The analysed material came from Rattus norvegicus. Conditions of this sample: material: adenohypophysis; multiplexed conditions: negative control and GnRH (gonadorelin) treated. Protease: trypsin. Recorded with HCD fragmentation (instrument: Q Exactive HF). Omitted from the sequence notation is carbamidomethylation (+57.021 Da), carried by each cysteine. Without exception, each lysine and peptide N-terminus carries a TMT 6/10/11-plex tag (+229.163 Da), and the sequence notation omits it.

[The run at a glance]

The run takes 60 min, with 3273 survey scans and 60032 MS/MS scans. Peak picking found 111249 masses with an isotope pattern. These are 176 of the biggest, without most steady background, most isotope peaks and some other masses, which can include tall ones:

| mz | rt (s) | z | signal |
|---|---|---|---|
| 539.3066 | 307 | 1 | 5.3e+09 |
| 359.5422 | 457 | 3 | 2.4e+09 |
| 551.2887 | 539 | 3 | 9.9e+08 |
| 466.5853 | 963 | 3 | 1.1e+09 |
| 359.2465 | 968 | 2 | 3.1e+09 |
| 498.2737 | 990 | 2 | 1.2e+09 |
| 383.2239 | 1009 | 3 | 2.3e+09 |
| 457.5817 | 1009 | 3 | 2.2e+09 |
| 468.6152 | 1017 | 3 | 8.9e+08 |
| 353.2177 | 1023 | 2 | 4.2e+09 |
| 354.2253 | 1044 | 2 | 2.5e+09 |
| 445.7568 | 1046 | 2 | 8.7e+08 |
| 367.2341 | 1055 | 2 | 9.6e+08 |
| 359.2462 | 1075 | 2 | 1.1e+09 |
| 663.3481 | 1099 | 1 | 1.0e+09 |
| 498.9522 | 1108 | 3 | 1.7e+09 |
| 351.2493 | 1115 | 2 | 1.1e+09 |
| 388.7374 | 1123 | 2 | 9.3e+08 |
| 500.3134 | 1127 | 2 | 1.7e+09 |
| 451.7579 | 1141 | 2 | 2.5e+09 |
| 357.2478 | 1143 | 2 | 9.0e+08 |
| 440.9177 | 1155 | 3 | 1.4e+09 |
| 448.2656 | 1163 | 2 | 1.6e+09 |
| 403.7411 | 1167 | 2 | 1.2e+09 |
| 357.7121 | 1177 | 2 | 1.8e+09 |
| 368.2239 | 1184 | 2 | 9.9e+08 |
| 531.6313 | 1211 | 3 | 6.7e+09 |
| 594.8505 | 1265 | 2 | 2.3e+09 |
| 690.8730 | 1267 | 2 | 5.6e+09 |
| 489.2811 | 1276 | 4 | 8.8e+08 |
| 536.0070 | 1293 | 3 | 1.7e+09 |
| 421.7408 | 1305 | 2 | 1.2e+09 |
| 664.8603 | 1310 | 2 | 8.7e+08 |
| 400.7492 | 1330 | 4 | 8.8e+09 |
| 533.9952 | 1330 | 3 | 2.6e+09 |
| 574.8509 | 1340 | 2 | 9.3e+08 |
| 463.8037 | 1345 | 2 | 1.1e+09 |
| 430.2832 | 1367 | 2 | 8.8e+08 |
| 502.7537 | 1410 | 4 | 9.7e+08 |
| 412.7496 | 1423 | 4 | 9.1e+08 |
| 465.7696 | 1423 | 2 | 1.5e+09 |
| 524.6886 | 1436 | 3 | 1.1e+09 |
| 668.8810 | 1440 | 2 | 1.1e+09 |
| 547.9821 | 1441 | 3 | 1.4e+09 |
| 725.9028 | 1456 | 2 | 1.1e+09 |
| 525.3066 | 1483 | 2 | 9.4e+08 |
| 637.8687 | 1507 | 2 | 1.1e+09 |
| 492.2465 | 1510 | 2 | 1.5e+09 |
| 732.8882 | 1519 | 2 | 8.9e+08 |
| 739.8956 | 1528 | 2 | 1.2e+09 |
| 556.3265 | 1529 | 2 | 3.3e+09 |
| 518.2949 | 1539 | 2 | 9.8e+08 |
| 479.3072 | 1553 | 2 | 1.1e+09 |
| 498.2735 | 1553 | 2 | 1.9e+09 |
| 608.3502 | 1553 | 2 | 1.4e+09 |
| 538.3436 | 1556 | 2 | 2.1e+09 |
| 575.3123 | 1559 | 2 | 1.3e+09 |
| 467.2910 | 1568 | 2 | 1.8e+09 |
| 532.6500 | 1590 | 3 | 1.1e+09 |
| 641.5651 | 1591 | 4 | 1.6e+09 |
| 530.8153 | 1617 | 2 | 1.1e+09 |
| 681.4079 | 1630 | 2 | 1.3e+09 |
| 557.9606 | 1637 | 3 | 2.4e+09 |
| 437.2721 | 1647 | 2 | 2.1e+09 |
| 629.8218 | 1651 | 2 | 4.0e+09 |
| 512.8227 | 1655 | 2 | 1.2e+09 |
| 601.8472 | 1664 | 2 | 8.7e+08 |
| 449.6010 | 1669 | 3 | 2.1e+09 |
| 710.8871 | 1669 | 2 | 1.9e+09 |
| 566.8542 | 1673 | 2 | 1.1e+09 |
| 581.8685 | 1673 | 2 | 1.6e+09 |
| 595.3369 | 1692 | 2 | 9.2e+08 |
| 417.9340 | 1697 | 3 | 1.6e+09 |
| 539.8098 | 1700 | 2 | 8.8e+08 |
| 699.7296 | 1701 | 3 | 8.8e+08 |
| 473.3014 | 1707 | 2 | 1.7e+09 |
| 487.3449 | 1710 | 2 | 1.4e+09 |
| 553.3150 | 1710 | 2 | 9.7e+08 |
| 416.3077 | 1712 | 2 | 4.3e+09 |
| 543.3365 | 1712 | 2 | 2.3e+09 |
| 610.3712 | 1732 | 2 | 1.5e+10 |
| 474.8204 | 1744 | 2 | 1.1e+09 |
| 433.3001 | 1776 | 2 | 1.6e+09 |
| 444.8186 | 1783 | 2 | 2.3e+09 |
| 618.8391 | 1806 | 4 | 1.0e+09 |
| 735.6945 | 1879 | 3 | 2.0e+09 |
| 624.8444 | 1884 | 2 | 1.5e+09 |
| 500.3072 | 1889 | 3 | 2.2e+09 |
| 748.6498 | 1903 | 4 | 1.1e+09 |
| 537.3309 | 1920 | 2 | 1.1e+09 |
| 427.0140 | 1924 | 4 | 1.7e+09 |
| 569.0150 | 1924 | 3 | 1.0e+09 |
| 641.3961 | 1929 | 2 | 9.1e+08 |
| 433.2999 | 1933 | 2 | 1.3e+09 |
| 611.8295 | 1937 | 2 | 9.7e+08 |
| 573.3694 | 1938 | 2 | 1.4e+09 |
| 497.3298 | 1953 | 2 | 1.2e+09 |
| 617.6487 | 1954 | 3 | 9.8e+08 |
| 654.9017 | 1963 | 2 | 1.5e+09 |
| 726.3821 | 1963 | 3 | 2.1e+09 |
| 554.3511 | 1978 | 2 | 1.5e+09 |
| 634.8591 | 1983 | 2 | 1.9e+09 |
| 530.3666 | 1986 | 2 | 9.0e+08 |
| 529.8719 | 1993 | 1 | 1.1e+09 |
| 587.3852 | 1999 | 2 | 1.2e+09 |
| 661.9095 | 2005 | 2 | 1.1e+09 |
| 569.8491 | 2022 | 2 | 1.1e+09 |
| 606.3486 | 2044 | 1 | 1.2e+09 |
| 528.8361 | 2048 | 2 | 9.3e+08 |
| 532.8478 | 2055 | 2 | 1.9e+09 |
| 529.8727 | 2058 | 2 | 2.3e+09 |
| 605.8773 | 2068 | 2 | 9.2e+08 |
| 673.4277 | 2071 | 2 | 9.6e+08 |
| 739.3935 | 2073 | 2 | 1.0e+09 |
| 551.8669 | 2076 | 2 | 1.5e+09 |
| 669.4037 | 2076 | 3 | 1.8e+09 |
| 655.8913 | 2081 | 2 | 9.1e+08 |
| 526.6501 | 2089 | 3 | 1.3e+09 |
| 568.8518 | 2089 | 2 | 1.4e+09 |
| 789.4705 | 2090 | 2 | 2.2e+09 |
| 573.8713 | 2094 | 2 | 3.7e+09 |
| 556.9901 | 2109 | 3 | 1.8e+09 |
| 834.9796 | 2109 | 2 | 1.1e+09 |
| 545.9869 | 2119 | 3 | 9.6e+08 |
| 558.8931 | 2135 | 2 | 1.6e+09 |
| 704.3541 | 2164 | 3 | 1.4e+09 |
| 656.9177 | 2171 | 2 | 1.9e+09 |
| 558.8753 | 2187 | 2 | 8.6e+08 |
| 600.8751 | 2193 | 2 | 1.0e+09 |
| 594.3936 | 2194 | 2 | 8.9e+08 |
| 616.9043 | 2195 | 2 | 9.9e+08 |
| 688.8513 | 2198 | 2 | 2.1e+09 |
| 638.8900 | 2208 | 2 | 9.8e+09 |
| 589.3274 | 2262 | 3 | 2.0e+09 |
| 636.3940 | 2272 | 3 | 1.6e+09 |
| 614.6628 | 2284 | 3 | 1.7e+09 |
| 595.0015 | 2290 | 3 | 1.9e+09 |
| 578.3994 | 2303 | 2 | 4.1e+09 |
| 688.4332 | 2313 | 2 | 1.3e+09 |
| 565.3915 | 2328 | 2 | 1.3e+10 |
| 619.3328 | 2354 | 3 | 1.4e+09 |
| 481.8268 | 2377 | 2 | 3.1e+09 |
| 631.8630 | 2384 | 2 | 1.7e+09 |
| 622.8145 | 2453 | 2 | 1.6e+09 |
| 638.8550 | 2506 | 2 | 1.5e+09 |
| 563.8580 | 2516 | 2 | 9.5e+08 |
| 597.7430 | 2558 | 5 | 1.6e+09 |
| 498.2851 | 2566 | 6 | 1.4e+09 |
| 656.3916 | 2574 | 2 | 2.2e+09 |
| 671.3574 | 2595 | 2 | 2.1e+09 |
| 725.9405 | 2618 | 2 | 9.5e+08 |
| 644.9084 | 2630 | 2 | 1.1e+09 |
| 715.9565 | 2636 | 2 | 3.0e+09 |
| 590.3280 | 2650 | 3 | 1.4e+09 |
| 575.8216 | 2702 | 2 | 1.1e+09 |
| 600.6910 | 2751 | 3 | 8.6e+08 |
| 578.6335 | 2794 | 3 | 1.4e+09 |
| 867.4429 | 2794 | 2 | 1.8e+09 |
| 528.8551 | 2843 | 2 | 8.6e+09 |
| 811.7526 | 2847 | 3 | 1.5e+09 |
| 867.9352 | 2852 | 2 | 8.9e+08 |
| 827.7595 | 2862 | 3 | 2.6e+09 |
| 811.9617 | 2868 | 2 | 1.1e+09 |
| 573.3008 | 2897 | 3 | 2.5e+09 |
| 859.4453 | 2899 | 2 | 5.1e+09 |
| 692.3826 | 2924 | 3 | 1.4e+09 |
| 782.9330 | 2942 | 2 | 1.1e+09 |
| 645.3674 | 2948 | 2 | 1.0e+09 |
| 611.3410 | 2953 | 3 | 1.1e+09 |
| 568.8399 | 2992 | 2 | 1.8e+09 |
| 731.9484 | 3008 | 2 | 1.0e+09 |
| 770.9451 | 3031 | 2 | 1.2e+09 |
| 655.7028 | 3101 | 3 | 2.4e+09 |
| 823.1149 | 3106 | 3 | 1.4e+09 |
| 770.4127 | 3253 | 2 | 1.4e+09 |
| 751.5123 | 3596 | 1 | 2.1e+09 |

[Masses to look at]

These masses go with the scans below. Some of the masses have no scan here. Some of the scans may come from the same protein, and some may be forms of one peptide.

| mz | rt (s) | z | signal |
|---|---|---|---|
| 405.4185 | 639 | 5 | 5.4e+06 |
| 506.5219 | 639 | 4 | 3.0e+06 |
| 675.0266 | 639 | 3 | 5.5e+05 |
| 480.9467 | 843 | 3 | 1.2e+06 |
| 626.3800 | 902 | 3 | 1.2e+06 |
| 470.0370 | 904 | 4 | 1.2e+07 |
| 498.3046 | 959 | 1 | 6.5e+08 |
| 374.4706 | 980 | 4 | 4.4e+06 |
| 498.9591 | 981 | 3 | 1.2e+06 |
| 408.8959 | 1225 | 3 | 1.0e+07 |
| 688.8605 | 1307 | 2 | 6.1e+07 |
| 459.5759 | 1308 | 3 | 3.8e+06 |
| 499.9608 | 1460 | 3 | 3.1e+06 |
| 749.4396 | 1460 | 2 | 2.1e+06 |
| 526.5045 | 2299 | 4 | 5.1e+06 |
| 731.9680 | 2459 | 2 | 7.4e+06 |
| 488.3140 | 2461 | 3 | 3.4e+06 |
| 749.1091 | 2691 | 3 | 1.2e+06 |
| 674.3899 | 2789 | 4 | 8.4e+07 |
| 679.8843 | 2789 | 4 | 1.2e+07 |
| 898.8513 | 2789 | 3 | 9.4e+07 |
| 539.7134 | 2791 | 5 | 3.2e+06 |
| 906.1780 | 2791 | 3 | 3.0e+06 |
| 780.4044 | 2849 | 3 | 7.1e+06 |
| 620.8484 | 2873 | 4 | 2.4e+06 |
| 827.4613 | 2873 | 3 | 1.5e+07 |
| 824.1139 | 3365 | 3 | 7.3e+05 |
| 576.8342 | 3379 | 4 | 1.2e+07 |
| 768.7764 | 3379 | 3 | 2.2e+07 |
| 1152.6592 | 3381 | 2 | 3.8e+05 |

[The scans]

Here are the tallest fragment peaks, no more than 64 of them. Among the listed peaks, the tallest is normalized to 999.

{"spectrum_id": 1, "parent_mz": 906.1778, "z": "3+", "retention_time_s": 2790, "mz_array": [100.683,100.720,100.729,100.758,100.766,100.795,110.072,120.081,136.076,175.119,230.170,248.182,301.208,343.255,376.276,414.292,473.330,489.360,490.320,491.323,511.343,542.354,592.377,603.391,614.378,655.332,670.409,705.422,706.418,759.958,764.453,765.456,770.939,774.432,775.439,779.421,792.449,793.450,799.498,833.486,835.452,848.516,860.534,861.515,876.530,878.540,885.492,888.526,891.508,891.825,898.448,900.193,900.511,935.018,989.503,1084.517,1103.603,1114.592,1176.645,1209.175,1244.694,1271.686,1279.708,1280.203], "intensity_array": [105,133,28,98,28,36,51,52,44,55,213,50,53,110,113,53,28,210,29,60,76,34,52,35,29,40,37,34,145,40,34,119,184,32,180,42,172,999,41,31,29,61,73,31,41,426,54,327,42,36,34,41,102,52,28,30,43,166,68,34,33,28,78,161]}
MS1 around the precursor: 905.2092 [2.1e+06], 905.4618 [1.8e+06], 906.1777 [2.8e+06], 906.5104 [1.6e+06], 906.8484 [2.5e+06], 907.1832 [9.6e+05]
Putative IDs:
#1 ALQQYTLEPSEKPFDLK plus a sodium ion in place of a proton (+21.982 Da), site not determined (prob. 0.90)
Source protein: Coatomer subunit gamma-1 (Copg1, Q4AEF8)
Interpreted peaks:
* 120.081 = immonium F
* 136.076 = immonium Y
* 230.170 = cleaved tag
* 301.208 = b1
* 376.276 = y1
* 414.292 = b2
* 489.360 = y2
* 542.354 = b3
* 603.391 = y6(2+)
* 670.409 = b4
* 770.939 = y9(2+)
* 833.486 = b5
* 835.452 = y10(2+)
* 848.516 = y5
* 900.511 = p-NH3(3+)
* 935.018 = b12(2+)
* 1114.592 = b15(2+)
* 1176.645 = b8

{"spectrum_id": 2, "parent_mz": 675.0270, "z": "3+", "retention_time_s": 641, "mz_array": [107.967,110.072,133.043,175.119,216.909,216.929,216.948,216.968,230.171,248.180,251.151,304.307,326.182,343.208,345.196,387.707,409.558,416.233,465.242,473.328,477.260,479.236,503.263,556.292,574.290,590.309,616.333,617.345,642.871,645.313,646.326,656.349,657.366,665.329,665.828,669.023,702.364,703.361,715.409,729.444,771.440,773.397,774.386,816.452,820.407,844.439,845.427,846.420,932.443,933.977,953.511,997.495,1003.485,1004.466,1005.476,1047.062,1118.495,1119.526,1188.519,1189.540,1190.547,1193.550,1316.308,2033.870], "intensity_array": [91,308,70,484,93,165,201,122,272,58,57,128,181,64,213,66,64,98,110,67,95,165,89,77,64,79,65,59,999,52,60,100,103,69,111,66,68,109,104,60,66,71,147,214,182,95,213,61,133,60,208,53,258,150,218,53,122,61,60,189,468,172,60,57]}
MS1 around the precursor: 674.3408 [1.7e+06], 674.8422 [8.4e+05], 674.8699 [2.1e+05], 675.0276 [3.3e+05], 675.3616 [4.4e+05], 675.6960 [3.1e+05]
Putative IDs:
#1 HVCGHHLHTVGGVVER (prob. 0.90)
Source protein: RELT-like 1 (Rell1, A0A8I6AI49)
Interpreted peaks:
* 110.072 = immonium H
* 133.043 = immonium C(cam)
* 175.119 = y1
* 230.171 = cleaved tag
* 477.260 = y9(2+)
* 479.236 = b6(2+)
* 616.333 = y6
* 665.329 = b4-H2O
* 669.023 = p-H2O(3+)
* 715.409 = y7
* 816.452 = y8
* 820.407 = b5
* 953.511 = y9

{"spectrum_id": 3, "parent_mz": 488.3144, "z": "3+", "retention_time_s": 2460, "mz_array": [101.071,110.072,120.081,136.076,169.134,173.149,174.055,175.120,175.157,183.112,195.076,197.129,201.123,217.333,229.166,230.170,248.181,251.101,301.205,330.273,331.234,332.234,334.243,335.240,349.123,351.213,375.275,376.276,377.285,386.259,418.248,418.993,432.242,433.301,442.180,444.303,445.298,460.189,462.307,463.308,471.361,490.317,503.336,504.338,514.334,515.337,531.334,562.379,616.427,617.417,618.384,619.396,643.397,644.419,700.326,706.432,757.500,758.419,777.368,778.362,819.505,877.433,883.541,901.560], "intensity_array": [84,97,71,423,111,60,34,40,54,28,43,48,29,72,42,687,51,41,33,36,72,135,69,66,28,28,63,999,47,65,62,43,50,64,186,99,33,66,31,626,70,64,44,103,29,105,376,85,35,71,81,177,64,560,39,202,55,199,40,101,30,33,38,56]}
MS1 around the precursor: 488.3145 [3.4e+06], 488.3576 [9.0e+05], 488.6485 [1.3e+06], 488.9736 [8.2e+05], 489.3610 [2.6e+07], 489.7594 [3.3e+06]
Putative IDs:
#1 STLIISGVSK (prob. 0.99)
Source protein: C2CD2-like (C2cd2l, F7EUW3)
Interpreted peaks:
* 183.112 = internal IS-H2O
* 201.123 = internal IS
* 230.170 = cleaved tag
* 376.276 = y1
* 418.248 = b2
* 445.298 = y2-H2O
* 463.308 = y2
* 503.336 = a3
* 514.334 = y8-H2O(2+)
* 531.334 = b3
* 562.379 = y3
* 616.427 = a4
* 619.396 = y4
* 644.419 = b4
* 706.432 = y5
* 757.500 = b5
* 819.505 = y6
* 883.541 = b7-H2O
* 901.560 = b7

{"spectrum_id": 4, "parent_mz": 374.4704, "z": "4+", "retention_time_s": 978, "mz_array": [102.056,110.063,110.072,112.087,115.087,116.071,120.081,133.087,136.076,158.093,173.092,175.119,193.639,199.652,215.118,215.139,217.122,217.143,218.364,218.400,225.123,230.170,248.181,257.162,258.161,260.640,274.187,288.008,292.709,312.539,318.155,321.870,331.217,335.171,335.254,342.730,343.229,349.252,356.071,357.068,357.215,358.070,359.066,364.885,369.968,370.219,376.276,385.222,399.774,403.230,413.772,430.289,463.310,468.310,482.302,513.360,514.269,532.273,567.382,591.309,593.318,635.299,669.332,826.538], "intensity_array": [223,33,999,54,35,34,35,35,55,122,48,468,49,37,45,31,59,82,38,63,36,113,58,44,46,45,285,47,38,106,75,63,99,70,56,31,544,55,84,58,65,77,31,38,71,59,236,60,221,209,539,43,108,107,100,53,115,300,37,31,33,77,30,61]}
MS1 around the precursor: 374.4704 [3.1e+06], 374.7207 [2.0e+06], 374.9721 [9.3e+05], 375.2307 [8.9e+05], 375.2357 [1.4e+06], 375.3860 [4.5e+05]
Putative IDs:
#1 RVVLEHEEVR (prob. 0.99)
Source protein: Coatomer subunit gamma-1 (Copg1, Q4AEF8)
Interpreted peaks:
* 102.056 = immonium E
* 110.072 = immonium H
* 112.087 = immonium R-NH3
* 158.093 = y1-NH3
* 175.119 = y1
* 193.639 = b1(2+)
* 230.170 = cleaved tag
* 257.162 = y2-NH3
* 274.187 = y2
* 292.709 = b3(2+)
* 321.870 = b6(3+)
* 335.171 = y5(2+)
* 349.252 = b4(2+)
* 364.885 = b7(3+)
* 369.968 = p-H2O(4+)
* 370.219 = p-H2O(4+) isotope
* 385.222 = y3-H2O
* 403.230 = y3
* 413.772 = b5(2+)
* 468.310 = b2-NH3
* 482.302 = b6(2+)
* 532.273 = y4
* 567.382 = b3-NH3
* 669.332 = y5
* 826.538 = b5

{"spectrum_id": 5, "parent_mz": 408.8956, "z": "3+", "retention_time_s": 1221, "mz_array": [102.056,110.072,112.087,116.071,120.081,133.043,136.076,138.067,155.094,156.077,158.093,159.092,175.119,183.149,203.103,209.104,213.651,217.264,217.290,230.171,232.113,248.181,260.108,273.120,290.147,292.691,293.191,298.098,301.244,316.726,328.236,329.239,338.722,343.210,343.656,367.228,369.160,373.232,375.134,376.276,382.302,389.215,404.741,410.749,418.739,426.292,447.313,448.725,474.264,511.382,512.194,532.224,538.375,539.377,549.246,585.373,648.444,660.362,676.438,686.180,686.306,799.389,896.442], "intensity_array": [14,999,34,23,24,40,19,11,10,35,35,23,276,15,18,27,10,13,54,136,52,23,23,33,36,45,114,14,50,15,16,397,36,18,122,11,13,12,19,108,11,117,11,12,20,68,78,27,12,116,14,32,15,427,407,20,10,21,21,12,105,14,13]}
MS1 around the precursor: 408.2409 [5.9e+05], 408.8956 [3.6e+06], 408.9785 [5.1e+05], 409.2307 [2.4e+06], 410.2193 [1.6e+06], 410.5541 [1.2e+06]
Putative IDs:
#1 VPLHCVDR (prob. 0.99)
Source protein: Nucleoporin 43 (Nup43, A0ABK0LHU0)
Interpreted peaks:
* 110.072 = immonium H
* 112.087 = immonium R-NH3
* 133.043 = immonium C(cam)
* 158.093 = y1-NH3
* 175.119 = y1
* 230.171 = cleaved tag
* 232.113 = internal CV-CO
* 260.108 = internal CV
* 273.120 = y2-NH3
* 290.147 = y2
* 298.098 = internal HC
* 301.244 = a1
* 329.239 = b1
* 338.722 = b4(2+)
* 343.656 = y5(2+)
* 375.134 = internal CVD
* 389.215 = y3
* 418.739 = b5(2+)
* 426.292 = b2
* 448.725 = y7(2+)
* 511.382 = a3
* 512.194 = internal HCVD
* 532.224 = y4-NH3
* 539.377 = b3
* 549.246 = y4
* 648.444 = a4
* 676.438 = b4
* 686.306 = y5
* 799.389 = y6
* 896.442 = y7

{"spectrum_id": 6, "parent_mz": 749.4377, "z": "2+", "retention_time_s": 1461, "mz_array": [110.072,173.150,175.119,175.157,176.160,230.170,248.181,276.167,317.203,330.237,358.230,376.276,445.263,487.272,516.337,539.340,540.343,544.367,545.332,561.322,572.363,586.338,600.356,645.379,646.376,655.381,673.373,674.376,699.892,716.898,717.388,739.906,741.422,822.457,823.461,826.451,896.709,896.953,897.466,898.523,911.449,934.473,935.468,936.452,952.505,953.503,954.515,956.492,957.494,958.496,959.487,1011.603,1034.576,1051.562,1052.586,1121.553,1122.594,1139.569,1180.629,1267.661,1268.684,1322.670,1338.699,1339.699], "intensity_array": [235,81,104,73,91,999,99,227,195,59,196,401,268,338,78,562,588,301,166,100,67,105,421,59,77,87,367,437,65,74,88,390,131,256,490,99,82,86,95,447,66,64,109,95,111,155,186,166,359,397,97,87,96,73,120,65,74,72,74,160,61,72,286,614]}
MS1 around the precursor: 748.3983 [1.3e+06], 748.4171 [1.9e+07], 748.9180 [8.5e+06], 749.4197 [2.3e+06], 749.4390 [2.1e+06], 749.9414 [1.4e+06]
Putative IDs:
#1 QELPEQPAK (prob. 0.99)
Source protein: Nucleolar protein 1 (Nop2, D4ACW1)
Interpreted peaks:
* 230.170 = cleaved tag
* 330.237 = a1
* 358.230 = b1
* 376.276 = y1
* 487.272 = b2
* 544.367 = y3
* 572.363 = a3
* 600.356 = b3
* 826.451 = b5
* 898.523 = y6
* 954.515 = b6
* 1011.603 = y7
* 1051.562 = b7
* 1122.594 = b8

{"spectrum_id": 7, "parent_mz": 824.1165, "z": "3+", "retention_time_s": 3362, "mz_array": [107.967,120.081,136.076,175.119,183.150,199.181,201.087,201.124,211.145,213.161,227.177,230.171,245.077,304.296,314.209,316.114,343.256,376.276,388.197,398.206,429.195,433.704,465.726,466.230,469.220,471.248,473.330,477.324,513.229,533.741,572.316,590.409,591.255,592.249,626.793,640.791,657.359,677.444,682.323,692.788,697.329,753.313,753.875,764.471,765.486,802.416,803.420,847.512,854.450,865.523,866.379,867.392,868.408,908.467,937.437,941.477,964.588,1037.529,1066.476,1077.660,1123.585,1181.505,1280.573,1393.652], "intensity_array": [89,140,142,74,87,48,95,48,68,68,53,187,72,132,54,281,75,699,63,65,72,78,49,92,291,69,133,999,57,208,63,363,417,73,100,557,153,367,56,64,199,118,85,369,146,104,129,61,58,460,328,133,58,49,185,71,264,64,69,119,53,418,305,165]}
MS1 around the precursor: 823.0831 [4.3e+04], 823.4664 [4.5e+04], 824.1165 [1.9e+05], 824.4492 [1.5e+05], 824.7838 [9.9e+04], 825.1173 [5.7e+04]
Putative IDs:
#1 EM[+15.9949]SCIAEDVIIVTSSLTK (prob. 0.99)
Source protein: Coatomer subunit gamma-1 (Copg1, Q4AEF8)
Interpreted peaks:
* 199.181 = internal II-CO
* 201.087 = internal AE
* 201.124 = internal VT
* 213.161 = internal VI
* 227.177 = internal II
* 230.171 = cleaved tag
* 245.077 = internal ED
* 314.209 = internal IVT
* 316.114 = internal AED
* 376.276 = y1
* 429.195 = internal IAED
* 477.324 = y2
* 590.409 = y3
* 677.444 = y4
* 753.313 = b4
* 764.471 = y5
* 847.512 = y6-H2O
* 865.523 = y6
* 937.437 = b6
* 964.588 = y7
* 1066.476 = b7
* 1181.505 = b8
* 1280.573 = b9
* 1393.652 = b10

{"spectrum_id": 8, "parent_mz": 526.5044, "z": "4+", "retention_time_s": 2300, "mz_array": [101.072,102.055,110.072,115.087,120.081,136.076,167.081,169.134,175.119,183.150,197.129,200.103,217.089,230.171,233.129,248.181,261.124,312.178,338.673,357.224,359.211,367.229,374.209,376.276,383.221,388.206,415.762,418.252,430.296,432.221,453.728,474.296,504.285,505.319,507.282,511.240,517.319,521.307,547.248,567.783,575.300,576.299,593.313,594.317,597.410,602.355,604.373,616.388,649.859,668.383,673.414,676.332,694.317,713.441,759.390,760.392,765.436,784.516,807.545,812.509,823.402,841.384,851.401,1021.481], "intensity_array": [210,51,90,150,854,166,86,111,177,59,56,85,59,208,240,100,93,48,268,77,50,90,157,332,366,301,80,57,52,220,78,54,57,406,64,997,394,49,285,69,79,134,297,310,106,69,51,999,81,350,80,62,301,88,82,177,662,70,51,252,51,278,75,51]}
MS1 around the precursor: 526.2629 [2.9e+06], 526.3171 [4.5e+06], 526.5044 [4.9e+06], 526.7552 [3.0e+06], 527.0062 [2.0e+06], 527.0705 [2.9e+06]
Putative IDs:
#1 HHGDVMDLQFFDQER (prob. 0.99)
Source protein: Nucleoporin 43 (Nup43, A0ABK0LHU0)
Interpreted peaks:
* 101.072 = immonium Q
* 102.055 = immonium E
* 110.072 = immonium H
* 120.081 = immonium F
* 175.119 = y1
* 230.171 = cleaved tag
* 338.673 = b4(2+)
* 367.229 = b1
* 388.206 = b5(2+)
* 432.221 = y3
* 453.728 = b6(2+)
* 504.285 = b2
* 511.240 = b7(2+)
* 547.248 = y4
* 567.783 = b8(2+)
* 676.332 = b4
* 694.317 = y5
* 841.384 = y6
* 1021.481 = b7
Looks chimeric with: STVVPVPYEK (3+), giving y1 376.276, b2 418.252, y2 505.319, b3 517.319, b4 616.388, y3 668.383, b5 713.441, y4 765.436, b6 812.509

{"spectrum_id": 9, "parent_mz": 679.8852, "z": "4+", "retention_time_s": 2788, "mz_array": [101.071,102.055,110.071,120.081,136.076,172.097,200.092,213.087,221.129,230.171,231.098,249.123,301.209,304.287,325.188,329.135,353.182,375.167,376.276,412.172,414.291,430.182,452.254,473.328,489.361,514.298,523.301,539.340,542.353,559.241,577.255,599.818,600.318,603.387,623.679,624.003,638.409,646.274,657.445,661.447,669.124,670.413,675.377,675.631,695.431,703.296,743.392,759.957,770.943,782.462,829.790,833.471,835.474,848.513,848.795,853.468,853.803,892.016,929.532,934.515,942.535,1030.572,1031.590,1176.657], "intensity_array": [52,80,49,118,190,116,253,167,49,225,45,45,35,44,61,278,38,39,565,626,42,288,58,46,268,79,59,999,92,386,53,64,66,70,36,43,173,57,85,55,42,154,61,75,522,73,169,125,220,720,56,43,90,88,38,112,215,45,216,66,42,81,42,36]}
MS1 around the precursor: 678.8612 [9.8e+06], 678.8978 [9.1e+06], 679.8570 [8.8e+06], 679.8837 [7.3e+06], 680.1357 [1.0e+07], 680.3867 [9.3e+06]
Same neutral mass as scan 1, at another charge and at about the same time. The peaks in common include that scan's b4, b5, b8, y1, y2, y5, y6(2+) and y9(2+).
Putative IDs:
#1 ALQQYTLEPSEKPFDLK with a sodium ion in place of a proton (+21.982 Da); the site is not settled (prob. 0.90)
Source protein: Coatomer subunit gamma-1 (Copg1, Q4AEF8)
Interpreted peaks:
* 101.071 = immonium Q
* 102.055 = immonium E
* 120.081 = immonium F
* 136.076 = immonium Y
* 230.171 = cleaved tag
* 301.209 = b1
* 376.276 = y1
* 414.291 = b2
* 489.361 = y2
* 514.298 = y9(3+)
* 542.353 = b3
* 603.387 = y6(2+)
* 670.413 = b4
* 675.377 = p-H2O(4+)
* 675.631 = p-NH3(4+)
* 770.943 = y9(2+)
* 833.471 = b5
* 835.474 = y10(2+)
* 848.513 = y5
* 892.016 = y11(2+)
* 934.515 = b6
* 942.535 = y12(2+)
* 1030.572 = b7-NH3
* 1176.657 = b8

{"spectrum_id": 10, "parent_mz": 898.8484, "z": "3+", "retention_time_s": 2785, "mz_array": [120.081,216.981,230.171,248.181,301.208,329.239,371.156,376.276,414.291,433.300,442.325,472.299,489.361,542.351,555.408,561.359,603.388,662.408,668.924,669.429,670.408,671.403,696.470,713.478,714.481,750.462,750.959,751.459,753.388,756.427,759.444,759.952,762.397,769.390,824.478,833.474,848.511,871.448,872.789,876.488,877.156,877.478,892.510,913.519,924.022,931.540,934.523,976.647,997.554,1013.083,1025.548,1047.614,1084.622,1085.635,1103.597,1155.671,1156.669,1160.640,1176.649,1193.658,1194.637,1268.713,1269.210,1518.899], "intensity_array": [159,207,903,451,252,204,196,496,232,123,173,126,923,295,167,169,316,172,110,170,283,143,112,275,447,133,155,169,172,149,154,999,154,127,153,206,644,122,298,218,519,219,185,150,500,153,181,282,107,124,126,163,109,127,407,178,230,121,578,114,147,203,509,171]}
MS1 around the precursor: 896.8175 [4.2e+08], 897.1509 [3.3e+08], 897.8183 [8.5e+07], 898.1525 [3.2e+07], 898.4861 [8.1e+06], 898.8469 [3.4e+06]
Compared with scan 1, the neutral mass is about 21.99 Da lighter. The peaks in common include that scan's b3, b4, b5, b8, y1, y2, y5 and y6(2+). Shifted by that mass, divided by the ion's charge: that scan's b12(2+) to 924.022, b15(2+) to 1103.597, y9(2+) to 759.952.
Putative IDs:
#1 ALQQYTLEPSEKPFDLK (prob. 0.99)
Source protein: Coatomer subunit gamma-1 (Copg1, Q4AEF8)
Interpreted peaks:
* 120.081 = immonium F
* 230.171 = cleaved tag
* 301.208 = b1
* 376.276 = y1
* 414.291 = b2
* 489.361 = y2
* 542.351 = b3
* 603.388 = y6(2+)
* 670.408 = b4
* 751.459 = y4
* 759.952 = y9(2+)
* 824.478 = y10(2+)
* 833.474 = b5
* 848.511 = y5
* 924.022 = b12(2+)
* 931.540 = y12(2+)
* 934.523 = b6
* 1047.614 = b7
* 1103.597 = b15(2+)
* 1176.649 = b8
* 1518.899 = y9

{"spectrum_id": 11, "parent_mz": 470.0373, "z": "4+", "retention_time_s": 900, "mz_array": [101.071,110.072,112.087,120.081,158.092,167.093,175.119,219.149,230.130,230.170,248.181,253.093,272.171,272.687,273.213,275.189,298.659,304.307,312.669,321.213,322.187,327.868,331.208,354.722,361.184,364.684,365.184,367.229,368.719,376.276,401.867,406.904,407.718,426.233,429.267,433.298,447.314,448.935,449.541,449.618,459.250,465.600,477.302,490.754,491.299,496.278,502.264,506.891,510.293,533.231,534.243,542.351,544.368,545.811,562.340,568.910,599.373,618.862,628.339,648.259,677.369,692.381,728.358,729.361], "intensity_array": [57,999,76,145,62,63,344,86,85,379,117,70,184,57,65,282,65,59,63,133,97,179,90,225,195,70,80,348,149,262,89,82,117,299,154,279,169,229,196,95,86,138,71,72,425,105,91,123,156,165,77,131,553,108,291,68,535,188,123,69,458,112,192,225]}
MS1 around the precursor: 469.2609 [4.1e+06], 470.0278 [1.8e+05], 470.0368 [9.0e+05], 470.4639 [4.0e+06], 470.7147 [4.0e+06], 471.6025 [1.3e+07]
Putative IDs:
#1 EHQKPTGPPAK (prob. 0.98)
Source protein: Allograft inflammatory factor 1 (Aif1, P55009)
Interpreted peaks:
* 101.071 = immonium Q
* 110.072 = immonium H
* 230.170 = cleaved tag
* 272.687 = y3(2+)
* 312.669 = b3(2+)
* 321.213 = y4(2+)
* 327.868 = b4(3+)
* 376.276 = y1
* 447.314 = y2
* 491.299 = b4(2+)
* 496.278 = b2
* 544.368 = y3
* 618.862 = b7(2+)

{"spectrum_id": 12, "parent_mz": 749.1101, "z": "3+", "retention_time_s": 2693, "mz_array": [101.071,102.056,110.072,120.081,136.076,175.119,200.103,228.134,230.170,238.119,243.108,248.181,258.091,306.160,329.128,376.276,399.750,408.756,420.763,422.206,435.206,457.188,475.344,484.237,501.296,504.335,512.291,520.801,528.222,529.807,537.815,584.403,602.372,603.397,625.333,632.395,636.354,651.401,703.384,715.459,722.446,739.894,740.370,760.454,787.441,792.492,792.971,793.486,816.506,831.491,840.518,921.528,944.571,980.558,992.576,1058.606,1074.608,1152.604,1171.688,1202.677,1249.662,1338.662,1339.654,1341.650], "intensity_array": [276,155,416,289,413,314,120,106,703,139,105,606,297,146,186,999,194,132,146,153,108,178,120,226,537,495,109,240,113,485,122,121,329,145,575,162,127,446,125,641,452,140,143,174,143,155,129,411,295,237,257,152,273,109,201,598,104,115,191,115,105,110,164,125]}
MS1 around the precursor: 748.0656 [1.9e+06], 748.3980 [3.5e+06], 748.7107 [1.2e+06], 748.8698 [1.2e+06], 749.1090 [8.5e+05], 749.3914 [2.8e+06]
Putative IDs:
#1 LIQQQYAQVLAQQQK (prob. 0.99)
Source protein: GRB10 interacting GYF protein 2 (Gigyf2, A0A096MKC0)
Interpreted peaks:
* 101.071 = immonium Q
* 136.076 = immonium Y
* 230.170 = cleaved tag
* 376.276 = y1
* 504.335 = y2
* 584.403 = b3
* 632.395 = y3
* 760.454 = y4
* 831.491 = y5
* 840.518 = b5
* 944.571 = y6
* 1074.608 = b7
* 1202.677 = b8

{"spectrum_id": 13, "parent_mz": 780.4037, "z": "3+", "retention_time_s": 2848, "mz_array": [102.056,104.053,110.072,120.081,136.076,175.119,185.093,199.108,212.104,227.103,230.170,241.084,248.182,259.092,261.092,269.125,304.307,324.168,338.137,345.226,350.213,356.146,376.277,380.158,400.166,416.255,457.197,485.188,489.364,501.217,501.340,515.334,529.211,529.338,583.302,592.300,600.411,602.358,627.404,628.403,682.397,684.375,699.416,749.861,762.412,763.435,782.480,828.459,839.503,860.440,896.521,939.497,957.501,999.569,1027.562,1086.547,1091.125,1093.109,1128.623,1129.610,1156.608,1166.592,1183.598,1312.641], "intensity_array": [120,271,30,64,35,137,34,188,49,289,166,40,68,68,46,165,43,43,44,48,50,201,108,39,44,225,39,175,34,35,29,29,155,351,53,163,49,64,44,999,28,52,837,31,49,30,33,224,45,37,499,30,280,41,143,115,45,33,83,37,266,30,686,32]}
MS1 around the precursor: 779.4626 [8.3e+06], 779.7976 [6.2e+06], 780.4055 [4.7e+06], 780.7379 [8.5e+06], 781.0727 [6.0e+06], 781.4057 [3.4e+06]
Putative IDs:
#1 WIVPGGGMEPEEEPSVAAVR (prob. 0.99)
Source protein: Diphosphoinositol polyphosphate phosphohydrolase 1 (Nudt3, Q566C7)
Interpreted peaks:
* 102.056 = immonium E
* 104.053 = immonium M
* 175.119 = y1
* 185.093 = internal PS
* 199.108 = internal EP-CO
* 212.104 = internal PGG
* 227.103 = internal EP
* 230.170 = cleaved tag
* 241.084 = internal EE-H2O
* 259.092 = internal EE
* 261.092 = internal ME
* 269.125 = internal PGGG
* 338.137 = internal EPE-H2O
* 345.226 = y3
* 350.213 = y7(2+)
* 356.146 = internal EPE
* 400.166 = internal PGGGM
* 416.255 = b1
* 485.188 = internal EPEE
* 501.340 = a2
* 515.334 = y5
* 529.211 = internal PGGGME
* 529.338 = b2
* 583.302 = y11-H2O(2+)
* 592.300 = y11(2+)
* 600.411 = a3
* 602.358 = y6
* 628.403 = b3
* 682.397 = y7-NH3
* 699.416 = y7
* 782.480 = b5
* 828.459 = y8
* 839.503 = b6
* 896.521 = b7
* 939.497 = y9-H2O
* 957.501 = y9
* 999.569 = a8
* 1027.562 = b8
* 1086.547 = y10
* 1156.608 = b9
* 1183.598 = y11
* 1312.641 = y12

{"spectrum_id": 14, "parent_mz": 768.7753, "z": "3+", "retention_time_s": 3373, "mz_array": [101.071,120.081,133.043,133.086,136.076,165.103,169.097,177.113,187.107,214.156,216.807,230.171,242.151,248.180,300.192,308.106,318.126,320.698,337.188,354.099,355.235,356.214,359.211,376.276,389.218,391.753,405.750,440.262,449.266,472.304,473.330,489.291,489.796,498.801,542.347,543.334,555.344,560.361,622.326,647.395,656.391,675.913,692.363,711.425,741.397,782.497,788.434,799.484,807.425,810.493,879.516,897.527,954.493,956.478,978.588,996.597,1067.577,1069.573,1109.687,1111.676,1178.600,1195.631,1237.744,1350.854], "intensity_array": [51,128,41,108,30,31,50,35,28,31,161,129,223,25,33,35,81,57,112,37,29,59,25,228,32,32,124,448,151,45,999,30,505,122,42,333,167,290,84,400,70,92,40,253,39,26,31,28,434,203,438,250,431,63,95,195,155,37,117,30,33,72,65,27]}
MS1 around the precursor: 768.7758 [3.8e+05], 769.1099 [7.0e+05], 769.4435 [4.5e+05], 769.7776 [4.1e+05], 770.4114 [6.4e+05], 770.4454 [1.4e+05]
Putative IDs:
#1 ELAPAVSVLQLFCSSPK (prob. 0.99)
Source protein: Coatomer subunit gamma-1 (Copg1, Q4AEF8) (or a close relative)
Interpreted peaks:
* 101.071 = immonium Q
* 120.081 = immonium F
* 133.043 = immonium C(cam)
* 169.097 = internal AP
* 187.107 = internal VS
* 214.156 = internal LQ-CO
* 230.171 = cleaved tag
* 242.151 = internal LQ
* 300.192 = internal SVL
* 308.106 = internal FC
* 355.235 = internal LQL
* 359.211 = b1
* 376.276 = y1
* 389.218 = internal QLF
* 473.330 = y2
* 542.347 = y3-H2O
* 543.334 = b3
* 560.361 = y3
* 647.395 = y4
* 711.425 = b5
* 782.497 = a6
* 807.425 = y5
* 810.493 = b6
* 879.516 = b7-H2O
* 897.527 = b7
* 954.493 = y6
* 978.588 = b8-H2O
* 996.597 = b8
* 1067.577 = y7
* 1109.687 = b9
* 1178.600 = y8-NH3
* 1195.631 = y8
* 1237.744 = b10

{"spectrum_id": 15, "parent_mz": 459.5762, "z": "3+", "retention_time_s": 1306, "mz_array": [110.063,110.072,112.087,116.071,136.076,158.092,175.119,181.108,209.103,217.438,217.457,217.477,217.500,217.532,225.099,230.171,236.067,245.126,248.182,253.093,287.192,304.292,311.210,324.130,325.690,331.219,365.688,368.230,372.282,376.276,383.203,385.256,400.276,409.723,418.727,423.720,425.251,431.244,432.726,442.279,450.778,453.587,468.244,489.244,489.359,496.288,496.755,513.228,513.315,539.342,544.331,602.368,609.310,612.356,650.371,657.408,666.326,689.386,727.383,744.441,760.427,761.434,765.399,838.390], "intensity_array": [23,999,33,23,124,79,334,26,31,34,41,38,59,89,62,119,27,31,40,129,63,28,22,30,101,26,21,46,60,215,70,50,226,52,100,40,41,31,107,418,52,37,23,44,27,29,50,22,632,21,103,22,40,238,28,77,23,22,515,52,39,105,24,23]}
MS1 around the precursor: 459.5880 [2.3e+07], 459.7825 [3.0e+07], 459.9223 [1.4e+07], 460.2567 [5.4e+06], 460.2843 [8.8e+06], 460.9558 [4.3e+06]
Putative IDs:
#1 TYDGDGYK (prob. 0.90)
Source protein: Diphosphoinositol polyphosphate phosphohydrolase 1 (Nudt3, Q566C7)
Interpreted peaks:
* 136.076 = immonium Y
* 230.171 = cleaved tag
* 331.219 = b1
* 376.276 = y1
* 539.342 = y2
* 609.310 = b3
* 666.326 = b4
* 838.390 = b6
Looks chimeric with: GLPDDHAGPIR (3+), giving y1 175.119, y3 385.256, b2 400.276, y4 442.279, y5 513.315, b4 612.356, y6 650.371, b5 727.383, y7 765.399

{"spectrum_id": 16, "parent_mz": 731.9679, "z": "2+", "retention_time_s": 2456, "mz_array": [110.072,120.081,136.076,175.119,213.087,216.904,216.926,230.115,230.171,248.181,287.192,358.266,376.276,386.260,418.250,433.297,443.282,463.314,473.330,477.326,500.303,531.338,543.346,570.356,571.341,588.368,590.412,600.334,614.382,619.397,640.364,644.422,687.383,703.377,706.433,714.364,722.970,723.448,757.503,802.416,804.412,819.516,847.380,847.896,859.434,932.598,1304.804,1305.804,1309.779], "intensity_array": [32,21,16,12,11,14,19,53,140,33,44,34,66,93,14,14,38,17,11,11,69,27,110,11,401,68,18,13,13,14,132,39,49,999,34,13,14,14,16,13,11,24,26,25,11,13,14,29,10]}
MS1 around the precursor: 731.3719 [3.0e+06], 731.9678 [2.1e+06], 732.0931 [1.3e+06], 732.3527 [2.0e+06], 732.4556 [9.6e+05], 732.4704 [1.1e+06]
The same neutral mass as scan 3, in a different charge state and at about the same time. Shared peaks include that scan's b3, b4, b5, y1, y2, y4, y5 and y6.
Putative IDs:
#1 STLIISGVSK (prob. 0.90)
Source protein: C2CD2-like (C2cd2l, F7EUW3)
Interpreted peaks:
* 230.171 = cleaved tag
* 358.266 = y1-H2O
* 376.276 = y1
* 418.250 = b2
* 463.314 = y2
* 531.338 = b3
* 619.397 = y4
* 644.422 = b4
* 706.433 = y5
* 722.970 = p-H2O(2+)
* 723.448 = p-NH3(2+)
* 757.503 = b5
* 819.516 = y6
* 932.598 = y7

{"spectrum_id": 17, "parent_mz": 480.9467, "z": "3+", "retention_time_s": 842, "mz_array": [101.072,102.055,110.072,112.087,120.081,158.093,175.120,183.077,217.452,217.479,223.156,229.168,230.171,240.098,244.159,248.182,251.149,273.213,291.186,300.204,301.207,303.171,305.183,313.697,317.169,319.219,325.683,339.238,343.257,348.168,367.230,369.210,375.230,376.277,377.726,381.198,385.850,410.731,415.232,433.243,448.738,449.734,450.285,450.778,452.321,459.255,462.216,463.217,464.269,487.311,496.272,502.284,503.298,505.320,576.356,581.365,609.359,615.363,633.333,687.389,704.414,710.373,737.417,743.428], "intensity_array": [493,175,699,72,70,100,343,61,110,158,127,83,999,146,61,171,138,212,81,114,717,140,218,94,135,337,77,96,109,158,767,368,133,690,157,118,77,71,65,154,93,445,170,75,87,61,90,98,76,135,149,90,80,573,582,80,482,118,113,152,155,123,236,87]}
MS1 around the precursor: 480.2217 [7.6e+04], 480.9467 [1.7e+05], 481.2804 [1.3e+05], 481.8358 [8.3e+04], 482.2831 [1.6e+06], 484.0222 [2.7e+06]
Putative IDs:
#1 HLEQQAEK (prob. 0.99)
Source protein: GRB10 interacting GYF protein 2 (Gigyf2, A0A096MKC0)
Interpreted peaks:
* 101.072 = immonium Q
* 102.055 = immonium E
* 110.072 = immonium H
* 230.171 = cleaved tag
* 244.159 = y2-H2O(2+)
* 305.183 = b3(2+)
* 339.238 = a1
* 367.230 = b1
* 369.210 = b4(2+)
* 376.277 = y1
* 433.243 = b5(2+)
* 452.321 = a2
* 487.311 = y2-H2O
* 505.320 = y2
* 576.356 = y3
* 581.365 = a3
* 609.359 = b3
* 687.389 = y4-NH3
* 704.414 = y4
* 737.417 = b4

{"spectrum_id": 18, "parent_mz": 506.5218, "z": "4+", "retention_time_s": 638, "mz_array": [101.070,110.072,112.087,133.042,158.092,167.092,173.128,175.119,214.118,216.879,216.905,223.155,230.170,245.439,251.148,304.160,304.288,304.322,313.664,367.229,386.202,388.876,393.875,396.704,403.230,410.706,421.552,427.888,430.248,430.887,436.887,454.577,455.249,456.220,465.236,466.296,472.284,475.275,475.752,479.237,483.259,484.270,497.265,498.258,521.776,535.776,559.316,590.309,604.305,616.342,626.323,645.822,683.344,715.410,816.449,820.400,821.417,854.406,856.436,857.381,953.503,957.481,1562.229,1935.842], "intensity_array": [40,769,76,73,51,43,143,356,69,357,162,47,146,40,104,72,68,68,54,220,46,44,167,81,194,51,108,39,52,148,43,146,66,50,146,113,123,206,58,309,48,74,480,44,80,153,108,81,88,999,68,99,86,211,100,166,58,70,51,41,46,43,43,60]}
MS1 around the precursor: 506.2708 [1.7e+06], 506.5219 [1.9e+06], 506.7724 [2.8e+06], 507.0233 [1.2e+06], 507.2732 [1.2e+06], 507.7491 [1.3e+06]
Same neutral mass as scan 2, at another charge and at about the same time. Shared peaks include scan 2's b5, b6(2+), y1, y6, y7, y8 and y9.
Putative IDs:
#1 HVCGHHLHTVGGVVER (prob. 0.99)
Source protein: RELT-like 1 (Rell1, A0A8I6AI49)
Interpreted peaks:
* 110.072 = immonium H
* 112.087 = immonium R-NH3
* 133.042 = immonium C(cam)
* 158.092 = y1-NH3
* 175.119 = y1
* 214.118 = internal VGG
* 223.155 = internal HL-CO
* 230.170 = cleaved tag
* 251.148 = internal HL
* 304.160 = y2
* 313.664 = b3(2+)
* 367.229 = b1
* 386.202 = y3-NH3
* 403.230 = y3
* 410.706 = b5(2+)
* 436.887 = b9(3+)
* 466.296 = b2
* 479.237 = b6(2+)
* 535.776 = b7(2+)
* 559.316 = y5
* 604.305 = b8(2+)
* 616.342 = y6
* 626.323 = b3
* 645.822 = b9-H2O(2+)
* 683.344 = b4
* 715.410 = y7
* 816.449 = y8
* 820.400 = b5
* 953.503 = y9
* 957.481 = b6

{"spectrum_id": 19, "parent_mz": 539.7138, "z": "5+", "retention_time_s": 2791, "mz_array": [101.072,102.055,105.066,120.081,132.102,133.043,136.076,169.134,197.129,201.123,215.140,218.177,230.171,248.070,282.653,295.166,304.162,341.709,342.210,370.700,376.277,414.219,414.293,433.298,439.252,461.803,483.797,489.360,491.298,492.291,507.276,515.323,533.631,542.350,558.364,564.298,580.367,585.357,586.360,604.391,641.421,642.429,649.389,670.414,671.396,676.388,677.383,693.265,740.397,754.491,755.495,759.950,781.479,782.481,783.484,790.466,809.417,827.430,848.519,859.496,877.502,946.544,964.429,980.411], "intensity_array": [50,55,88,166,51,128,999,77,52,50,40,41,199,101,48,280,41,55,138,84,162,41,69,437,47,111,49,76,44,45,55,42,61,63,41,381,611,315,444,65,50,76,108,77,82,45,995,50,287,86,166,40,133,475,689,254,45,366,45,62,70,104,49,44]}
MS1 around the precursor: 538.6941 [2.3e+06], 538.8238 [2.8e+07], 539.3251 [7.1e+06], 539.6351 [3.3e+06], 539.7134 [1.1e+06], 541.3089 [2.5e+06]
The same neutral mass as scan 10, in a different charge state and at about the same time. The peaks in common include that scan's b2, b3, b4, y1, y2, y5 and y9(2+).
Putative IDs:
#1 ALQQYTLEPSEKPFDLK (prob. 0.99)
Source protein: Coatomer subunit gamma-1 (Copg1, Q4AEF8)
Interpreted peaks:
* 101.072 = immonium Q
* 102.055 = immonium E
* 120.081 = immonium F
* 136.076 = immonium Y
* 230.171 = cleaved tag
* 376.277 = y1
* 414.293 = b2
* 489.360 = y2
* 542.350 = b3
* 604.391 = y3
* 670.414 = b4
* 759.950 = y9(2+)
* 848.519 = y5

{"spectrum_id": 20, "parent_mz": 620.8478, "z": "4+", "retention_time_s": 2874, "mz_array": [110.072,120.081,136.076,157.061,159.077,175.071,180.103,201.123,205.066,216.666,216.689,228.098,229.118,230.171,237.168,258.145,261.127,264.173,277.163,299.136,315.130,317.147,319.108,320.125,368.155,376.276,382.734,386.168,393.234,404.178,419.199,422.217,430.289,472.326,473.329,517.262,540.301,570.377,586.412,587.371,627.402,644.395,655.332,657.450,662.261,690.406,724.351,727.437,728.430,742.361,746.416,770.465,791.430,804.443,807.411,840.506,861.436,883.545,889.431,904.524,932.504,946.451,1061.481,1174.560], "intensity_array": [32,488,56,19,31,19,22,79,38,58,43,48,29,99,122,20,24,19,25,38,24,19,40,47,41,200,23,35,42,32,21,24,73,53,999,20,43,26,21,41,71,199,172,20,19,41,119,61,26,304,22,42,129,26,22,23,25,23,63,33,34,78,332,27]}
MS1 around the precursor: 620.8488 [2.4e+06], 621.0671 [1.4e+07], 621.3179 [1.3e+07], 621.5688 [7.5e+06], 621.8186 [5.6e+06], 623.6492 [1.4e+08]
Putative IDs:
#1 SLPYNQPGTCYTLVALPK (prob. 0.90)
Source protein: Coatomer subunit gamma-1 (Copg1, Q4AEF8)
Interpreted peaks:
* 136.076 = immonium Y
* 230.171 = cleaved tag
* 237.168 = y2(2+)
* 319.108 = internal GTC
* 376.276 = y1
* 430.289 = b2
* 473.329 = y2
* 586.412 = y3
* 657.450 = y4
* 690.406 = b4
* 804.443 = b5
* 932.504 = b6
Looks chimeric with: YFDSFGDLSSASAIM[+15.9949]GNPK (4+), giving b2 540.301, y3 587.371, y4 644.395, b3 655.332, b4 742.361, y5 791.430, b5 889.431, b6 946.451, b7 1061.481, b8 1174.560

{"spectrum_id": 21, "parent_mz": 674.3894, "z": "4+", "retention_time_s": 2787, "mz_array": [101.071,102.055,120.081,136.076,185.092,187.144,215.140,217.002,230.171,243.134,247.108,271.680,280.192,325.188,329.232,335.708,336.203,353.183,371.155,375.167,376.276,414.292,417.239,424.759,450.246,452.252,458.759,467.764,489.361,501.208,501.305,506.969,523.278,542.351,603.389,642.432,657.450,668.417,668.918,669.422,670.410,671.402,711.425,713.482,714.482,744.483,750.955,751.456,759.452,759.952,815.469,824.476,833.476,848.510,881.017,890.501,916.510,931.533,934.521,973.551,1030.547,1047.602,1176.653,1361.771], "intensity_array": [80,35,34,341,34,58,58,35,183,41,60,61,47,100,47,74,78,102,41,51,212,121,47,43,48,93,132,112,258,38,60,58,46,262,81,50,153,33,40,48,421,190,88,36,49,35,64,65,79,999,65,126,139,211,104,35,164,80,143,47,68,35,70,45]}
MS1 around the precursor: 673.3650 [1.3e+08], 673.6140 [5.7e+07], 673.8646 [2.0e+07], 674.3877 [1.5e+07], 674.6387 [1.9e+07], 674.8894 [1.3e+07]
The same neutral mass as scan 19, at another charge and at about the same time. Shared peaks include that scan's b2, b3, b4, y1, y2, y5 and y9(2+).
Putative IDs:
#1 ALQQYTLEPSEKPFDLK (prob. 0.99)
Source protein: Coatomer subunit gamma-1 (Copg1, Q4AEF8)
Interpreted peaks:
* 101.071 = immonium Q
* 102.055 = immonium E
* 120.081 = immonium F
* 136.076 = immonium Y
* 185.092 = internal PS
* 187.144 = internal TL-CO
* 215.140 = internal TL
* 230.171 = cleaved tag
* 243.134 = internal LE
* 376.276 = y1
* 414.292 = b2
* 424.759 = y5(2+)
* 489.361 = y2
* 506.969 = y9(3+)
* 542.351 = b3
* 603.389 = y6(2+)
* 670.410 = b4
* 711.425 = y8(2+)
* 751.456 = y4
* 759.952 = y9(2+)
* 815.469 = b5-H2O
* 824.476 = y10(2+)
* 833.476 = b5
* 848.510 = y5
* 881.017 = y11(2+)
* 916.510 = b6-H2O
* 931.533 = y12(2+)
* 934.521 = b6
* 1047.602 = b7
* 1176.653 = b8

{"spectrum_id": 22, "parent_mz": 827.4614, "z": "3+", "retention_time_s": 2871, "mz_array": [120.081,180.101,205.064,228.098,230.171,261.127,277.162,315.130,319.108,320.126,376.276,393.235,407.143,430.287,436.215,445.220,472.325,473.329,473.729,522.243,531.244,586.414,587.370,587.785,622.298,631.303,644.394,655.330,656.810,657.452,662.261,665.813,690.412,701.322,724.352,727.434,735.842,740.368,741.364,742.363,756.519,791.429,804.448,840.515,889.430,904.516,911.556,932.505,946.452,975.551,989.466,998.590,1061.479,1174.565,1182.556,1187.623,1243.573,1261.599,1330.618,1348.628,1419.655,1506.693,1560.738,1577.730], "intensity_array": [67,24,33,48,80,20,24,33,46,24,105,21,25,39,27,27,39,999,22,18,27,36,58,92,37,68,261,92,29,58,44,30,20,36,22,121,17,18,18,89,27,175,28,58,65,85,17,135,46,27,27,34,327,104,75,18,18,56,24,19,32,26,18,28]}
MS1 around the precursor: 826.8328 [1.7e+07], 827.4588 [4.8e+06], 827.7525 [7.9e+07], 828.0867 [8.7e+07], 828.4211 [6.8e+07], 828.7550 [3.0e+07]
The same neutral mass as scan 20, in a different charge state and at about the same time. Shared peaks include that scan's b2, b5, b6, y1, y2, y3 and y4.
Putative IDs:
#1 SLPYNQPGTCYTLVALPK (prob. 0.99)
Source protein: Coatomer subunit gamma-1 (Copg1, Q4AEF8)
Interpreted peaks:
* 230.171 = cleaved tag
* 319.108 = internal GTC
* 376.276 = y1
* 430.287 = b2
* 473.329 = y2
* 586.414 = y3
* 657.452 = y4
* 756.519 = y5
* 804.448 = b5
* 932.505 = b6
* 1187.623 = b9
Looks chimeric with: YFDSFGDLSSASAIM[+15.9949]GNPK (3+), giving y3 587.370, y4 644.394, b3 655.330, b4 742.363, y5 791.429, b5 889.430, y6 904.516, b6 946.452, y7 975.551, b7 1061.479, b8 1174.565, b9 1261.599, b10 1348.628, b12 1506.693, b13 1577.730

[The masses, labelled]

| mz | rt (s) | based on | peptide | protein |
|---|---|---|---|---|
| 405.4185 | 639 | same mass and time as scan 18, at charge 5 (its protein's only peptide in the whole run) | HVCGHHLHTVGGVVER | Rell1 (rests on one peptide) |
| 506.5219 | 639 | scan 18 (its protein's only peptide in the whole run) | HVCGHHLHTVGGVVER | Rell1 (rests on one peptide) |
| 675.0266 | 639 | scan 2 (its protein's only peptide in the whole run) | HVCGHHLHTVGGVVER | Rell1 (rests on one peptide) |
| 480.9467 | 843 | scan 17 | HLEQQAEK | Gigyf2 |
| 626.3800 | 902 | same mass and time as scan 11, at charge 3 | EHQKPTGPPAK | Aif1 |
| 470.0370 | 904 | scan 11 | EHQKPTGPPAK | Aif1 |
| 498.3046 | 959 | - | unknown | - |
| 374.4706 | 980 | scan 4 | RVVLEHEEVR | Copg1 |
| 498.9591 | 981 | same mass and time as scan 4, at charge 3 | RVVLEHEEVR | Copg1 |
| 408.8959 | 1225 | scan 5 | VPLHCVDR | Nup43 |
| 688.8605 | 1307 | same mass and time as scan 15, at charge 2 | TYDGDGYK | Nudt3 |
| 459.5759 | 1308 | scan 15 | TYDGDGYK | Nudt3 |
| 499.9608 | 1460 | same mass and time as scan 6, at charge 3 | QELPEQPAK | Nop2 |
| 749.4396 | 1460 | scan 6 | QELPEQPAK | Nop2 |
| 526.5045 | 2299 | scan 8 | HHGDVMDLQFFDQER | Nup43 |
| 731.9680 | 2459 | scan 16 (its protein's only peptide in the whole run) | STLIISGVSK | C2cd2l (rests on one peptide) |
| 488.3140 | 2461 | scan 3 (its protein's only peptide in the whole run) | STLIISGVSK | C2cd2l (rests on one peptide) |
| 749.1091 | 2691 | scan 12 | LIQQQYAQVLAQQQK | Gigyf2 |
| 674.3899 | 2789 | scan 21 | ALQQYTLEPSEKPFDLK | Copg1 |
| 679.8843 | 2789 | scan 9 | ALQQYTLEPSEKPFDLK, carrying a sodium ion in place of a proton (+21.982 Da) at an undetermined site | Copg1 |
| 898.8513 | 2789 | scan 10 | ALQQYTLEPSEKPFDLK | Copg1 |
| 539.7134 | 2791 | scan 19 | ALQQYTLEPSEKPFDLK | Copg1 |
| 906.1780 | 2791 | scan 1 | ALQQYTLEPSEKPFDLK with a sodium ion in place of a proton (+21.982 Da) (unlocalised) | Copg1 |
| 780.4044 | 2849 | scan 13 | WIVPGGGMEPEEEPSVAAVR | Nudt3 |
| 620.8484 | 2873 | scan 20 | SLPYNQPGTCYTLVALPK | Copg1 |
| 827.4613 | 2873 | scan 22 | SLPYNQPGTCYTLVALPK | Copg1 |
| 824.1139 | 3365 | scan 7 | EM[+15.9949]SCIAEDVIIVTSSLTK | Copg1 |
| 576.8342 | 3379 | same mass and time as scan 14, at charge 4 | ELAPAVSVLQLFCSSPK | Copg1 (or a close relative) |
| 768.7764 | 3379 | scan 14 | ELAPAVSVLQLFCSSPK | Copg1 (or a close relative) |
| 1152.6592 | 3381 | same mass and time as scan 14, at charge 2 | ELAPAVSVLQLFCSSPK | Copg1 (or a close relative) |

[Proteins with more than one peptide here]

- Scans 1, 4, 7, 9, 10, 14, 19, 20, 21 and 22: 5 peptides of Coatomer subunit gamma-1 (Copg1, Q4AEF8). These scans cover residues 94-111, 284-300, 479-488, 561-577 and 697-714 of its 874 residues. 1 of the peptides could also come from a close relative.
- Scans 5 and 8: 2 peptides of Nucleoporin 43 (Nup43, A0ABK0LHU0). These scans cover residues 82-96 and 227-234 of its 387 residues.
- Scans 12 and 17: 2 peptides of GRB10 interacting GYF protein 2 (Gigyf2, A0A096MKC0). These scans cover residues 491-498 and 632-646 of its 1307 residues.
- Scans 13 and 15: 2 peptides of Diphosphoinositol polyphosphate phosphohydrolase 1 (Nudt3, Q566C7). These scans cover residues 11-18 and 46-65 of its 168 residues.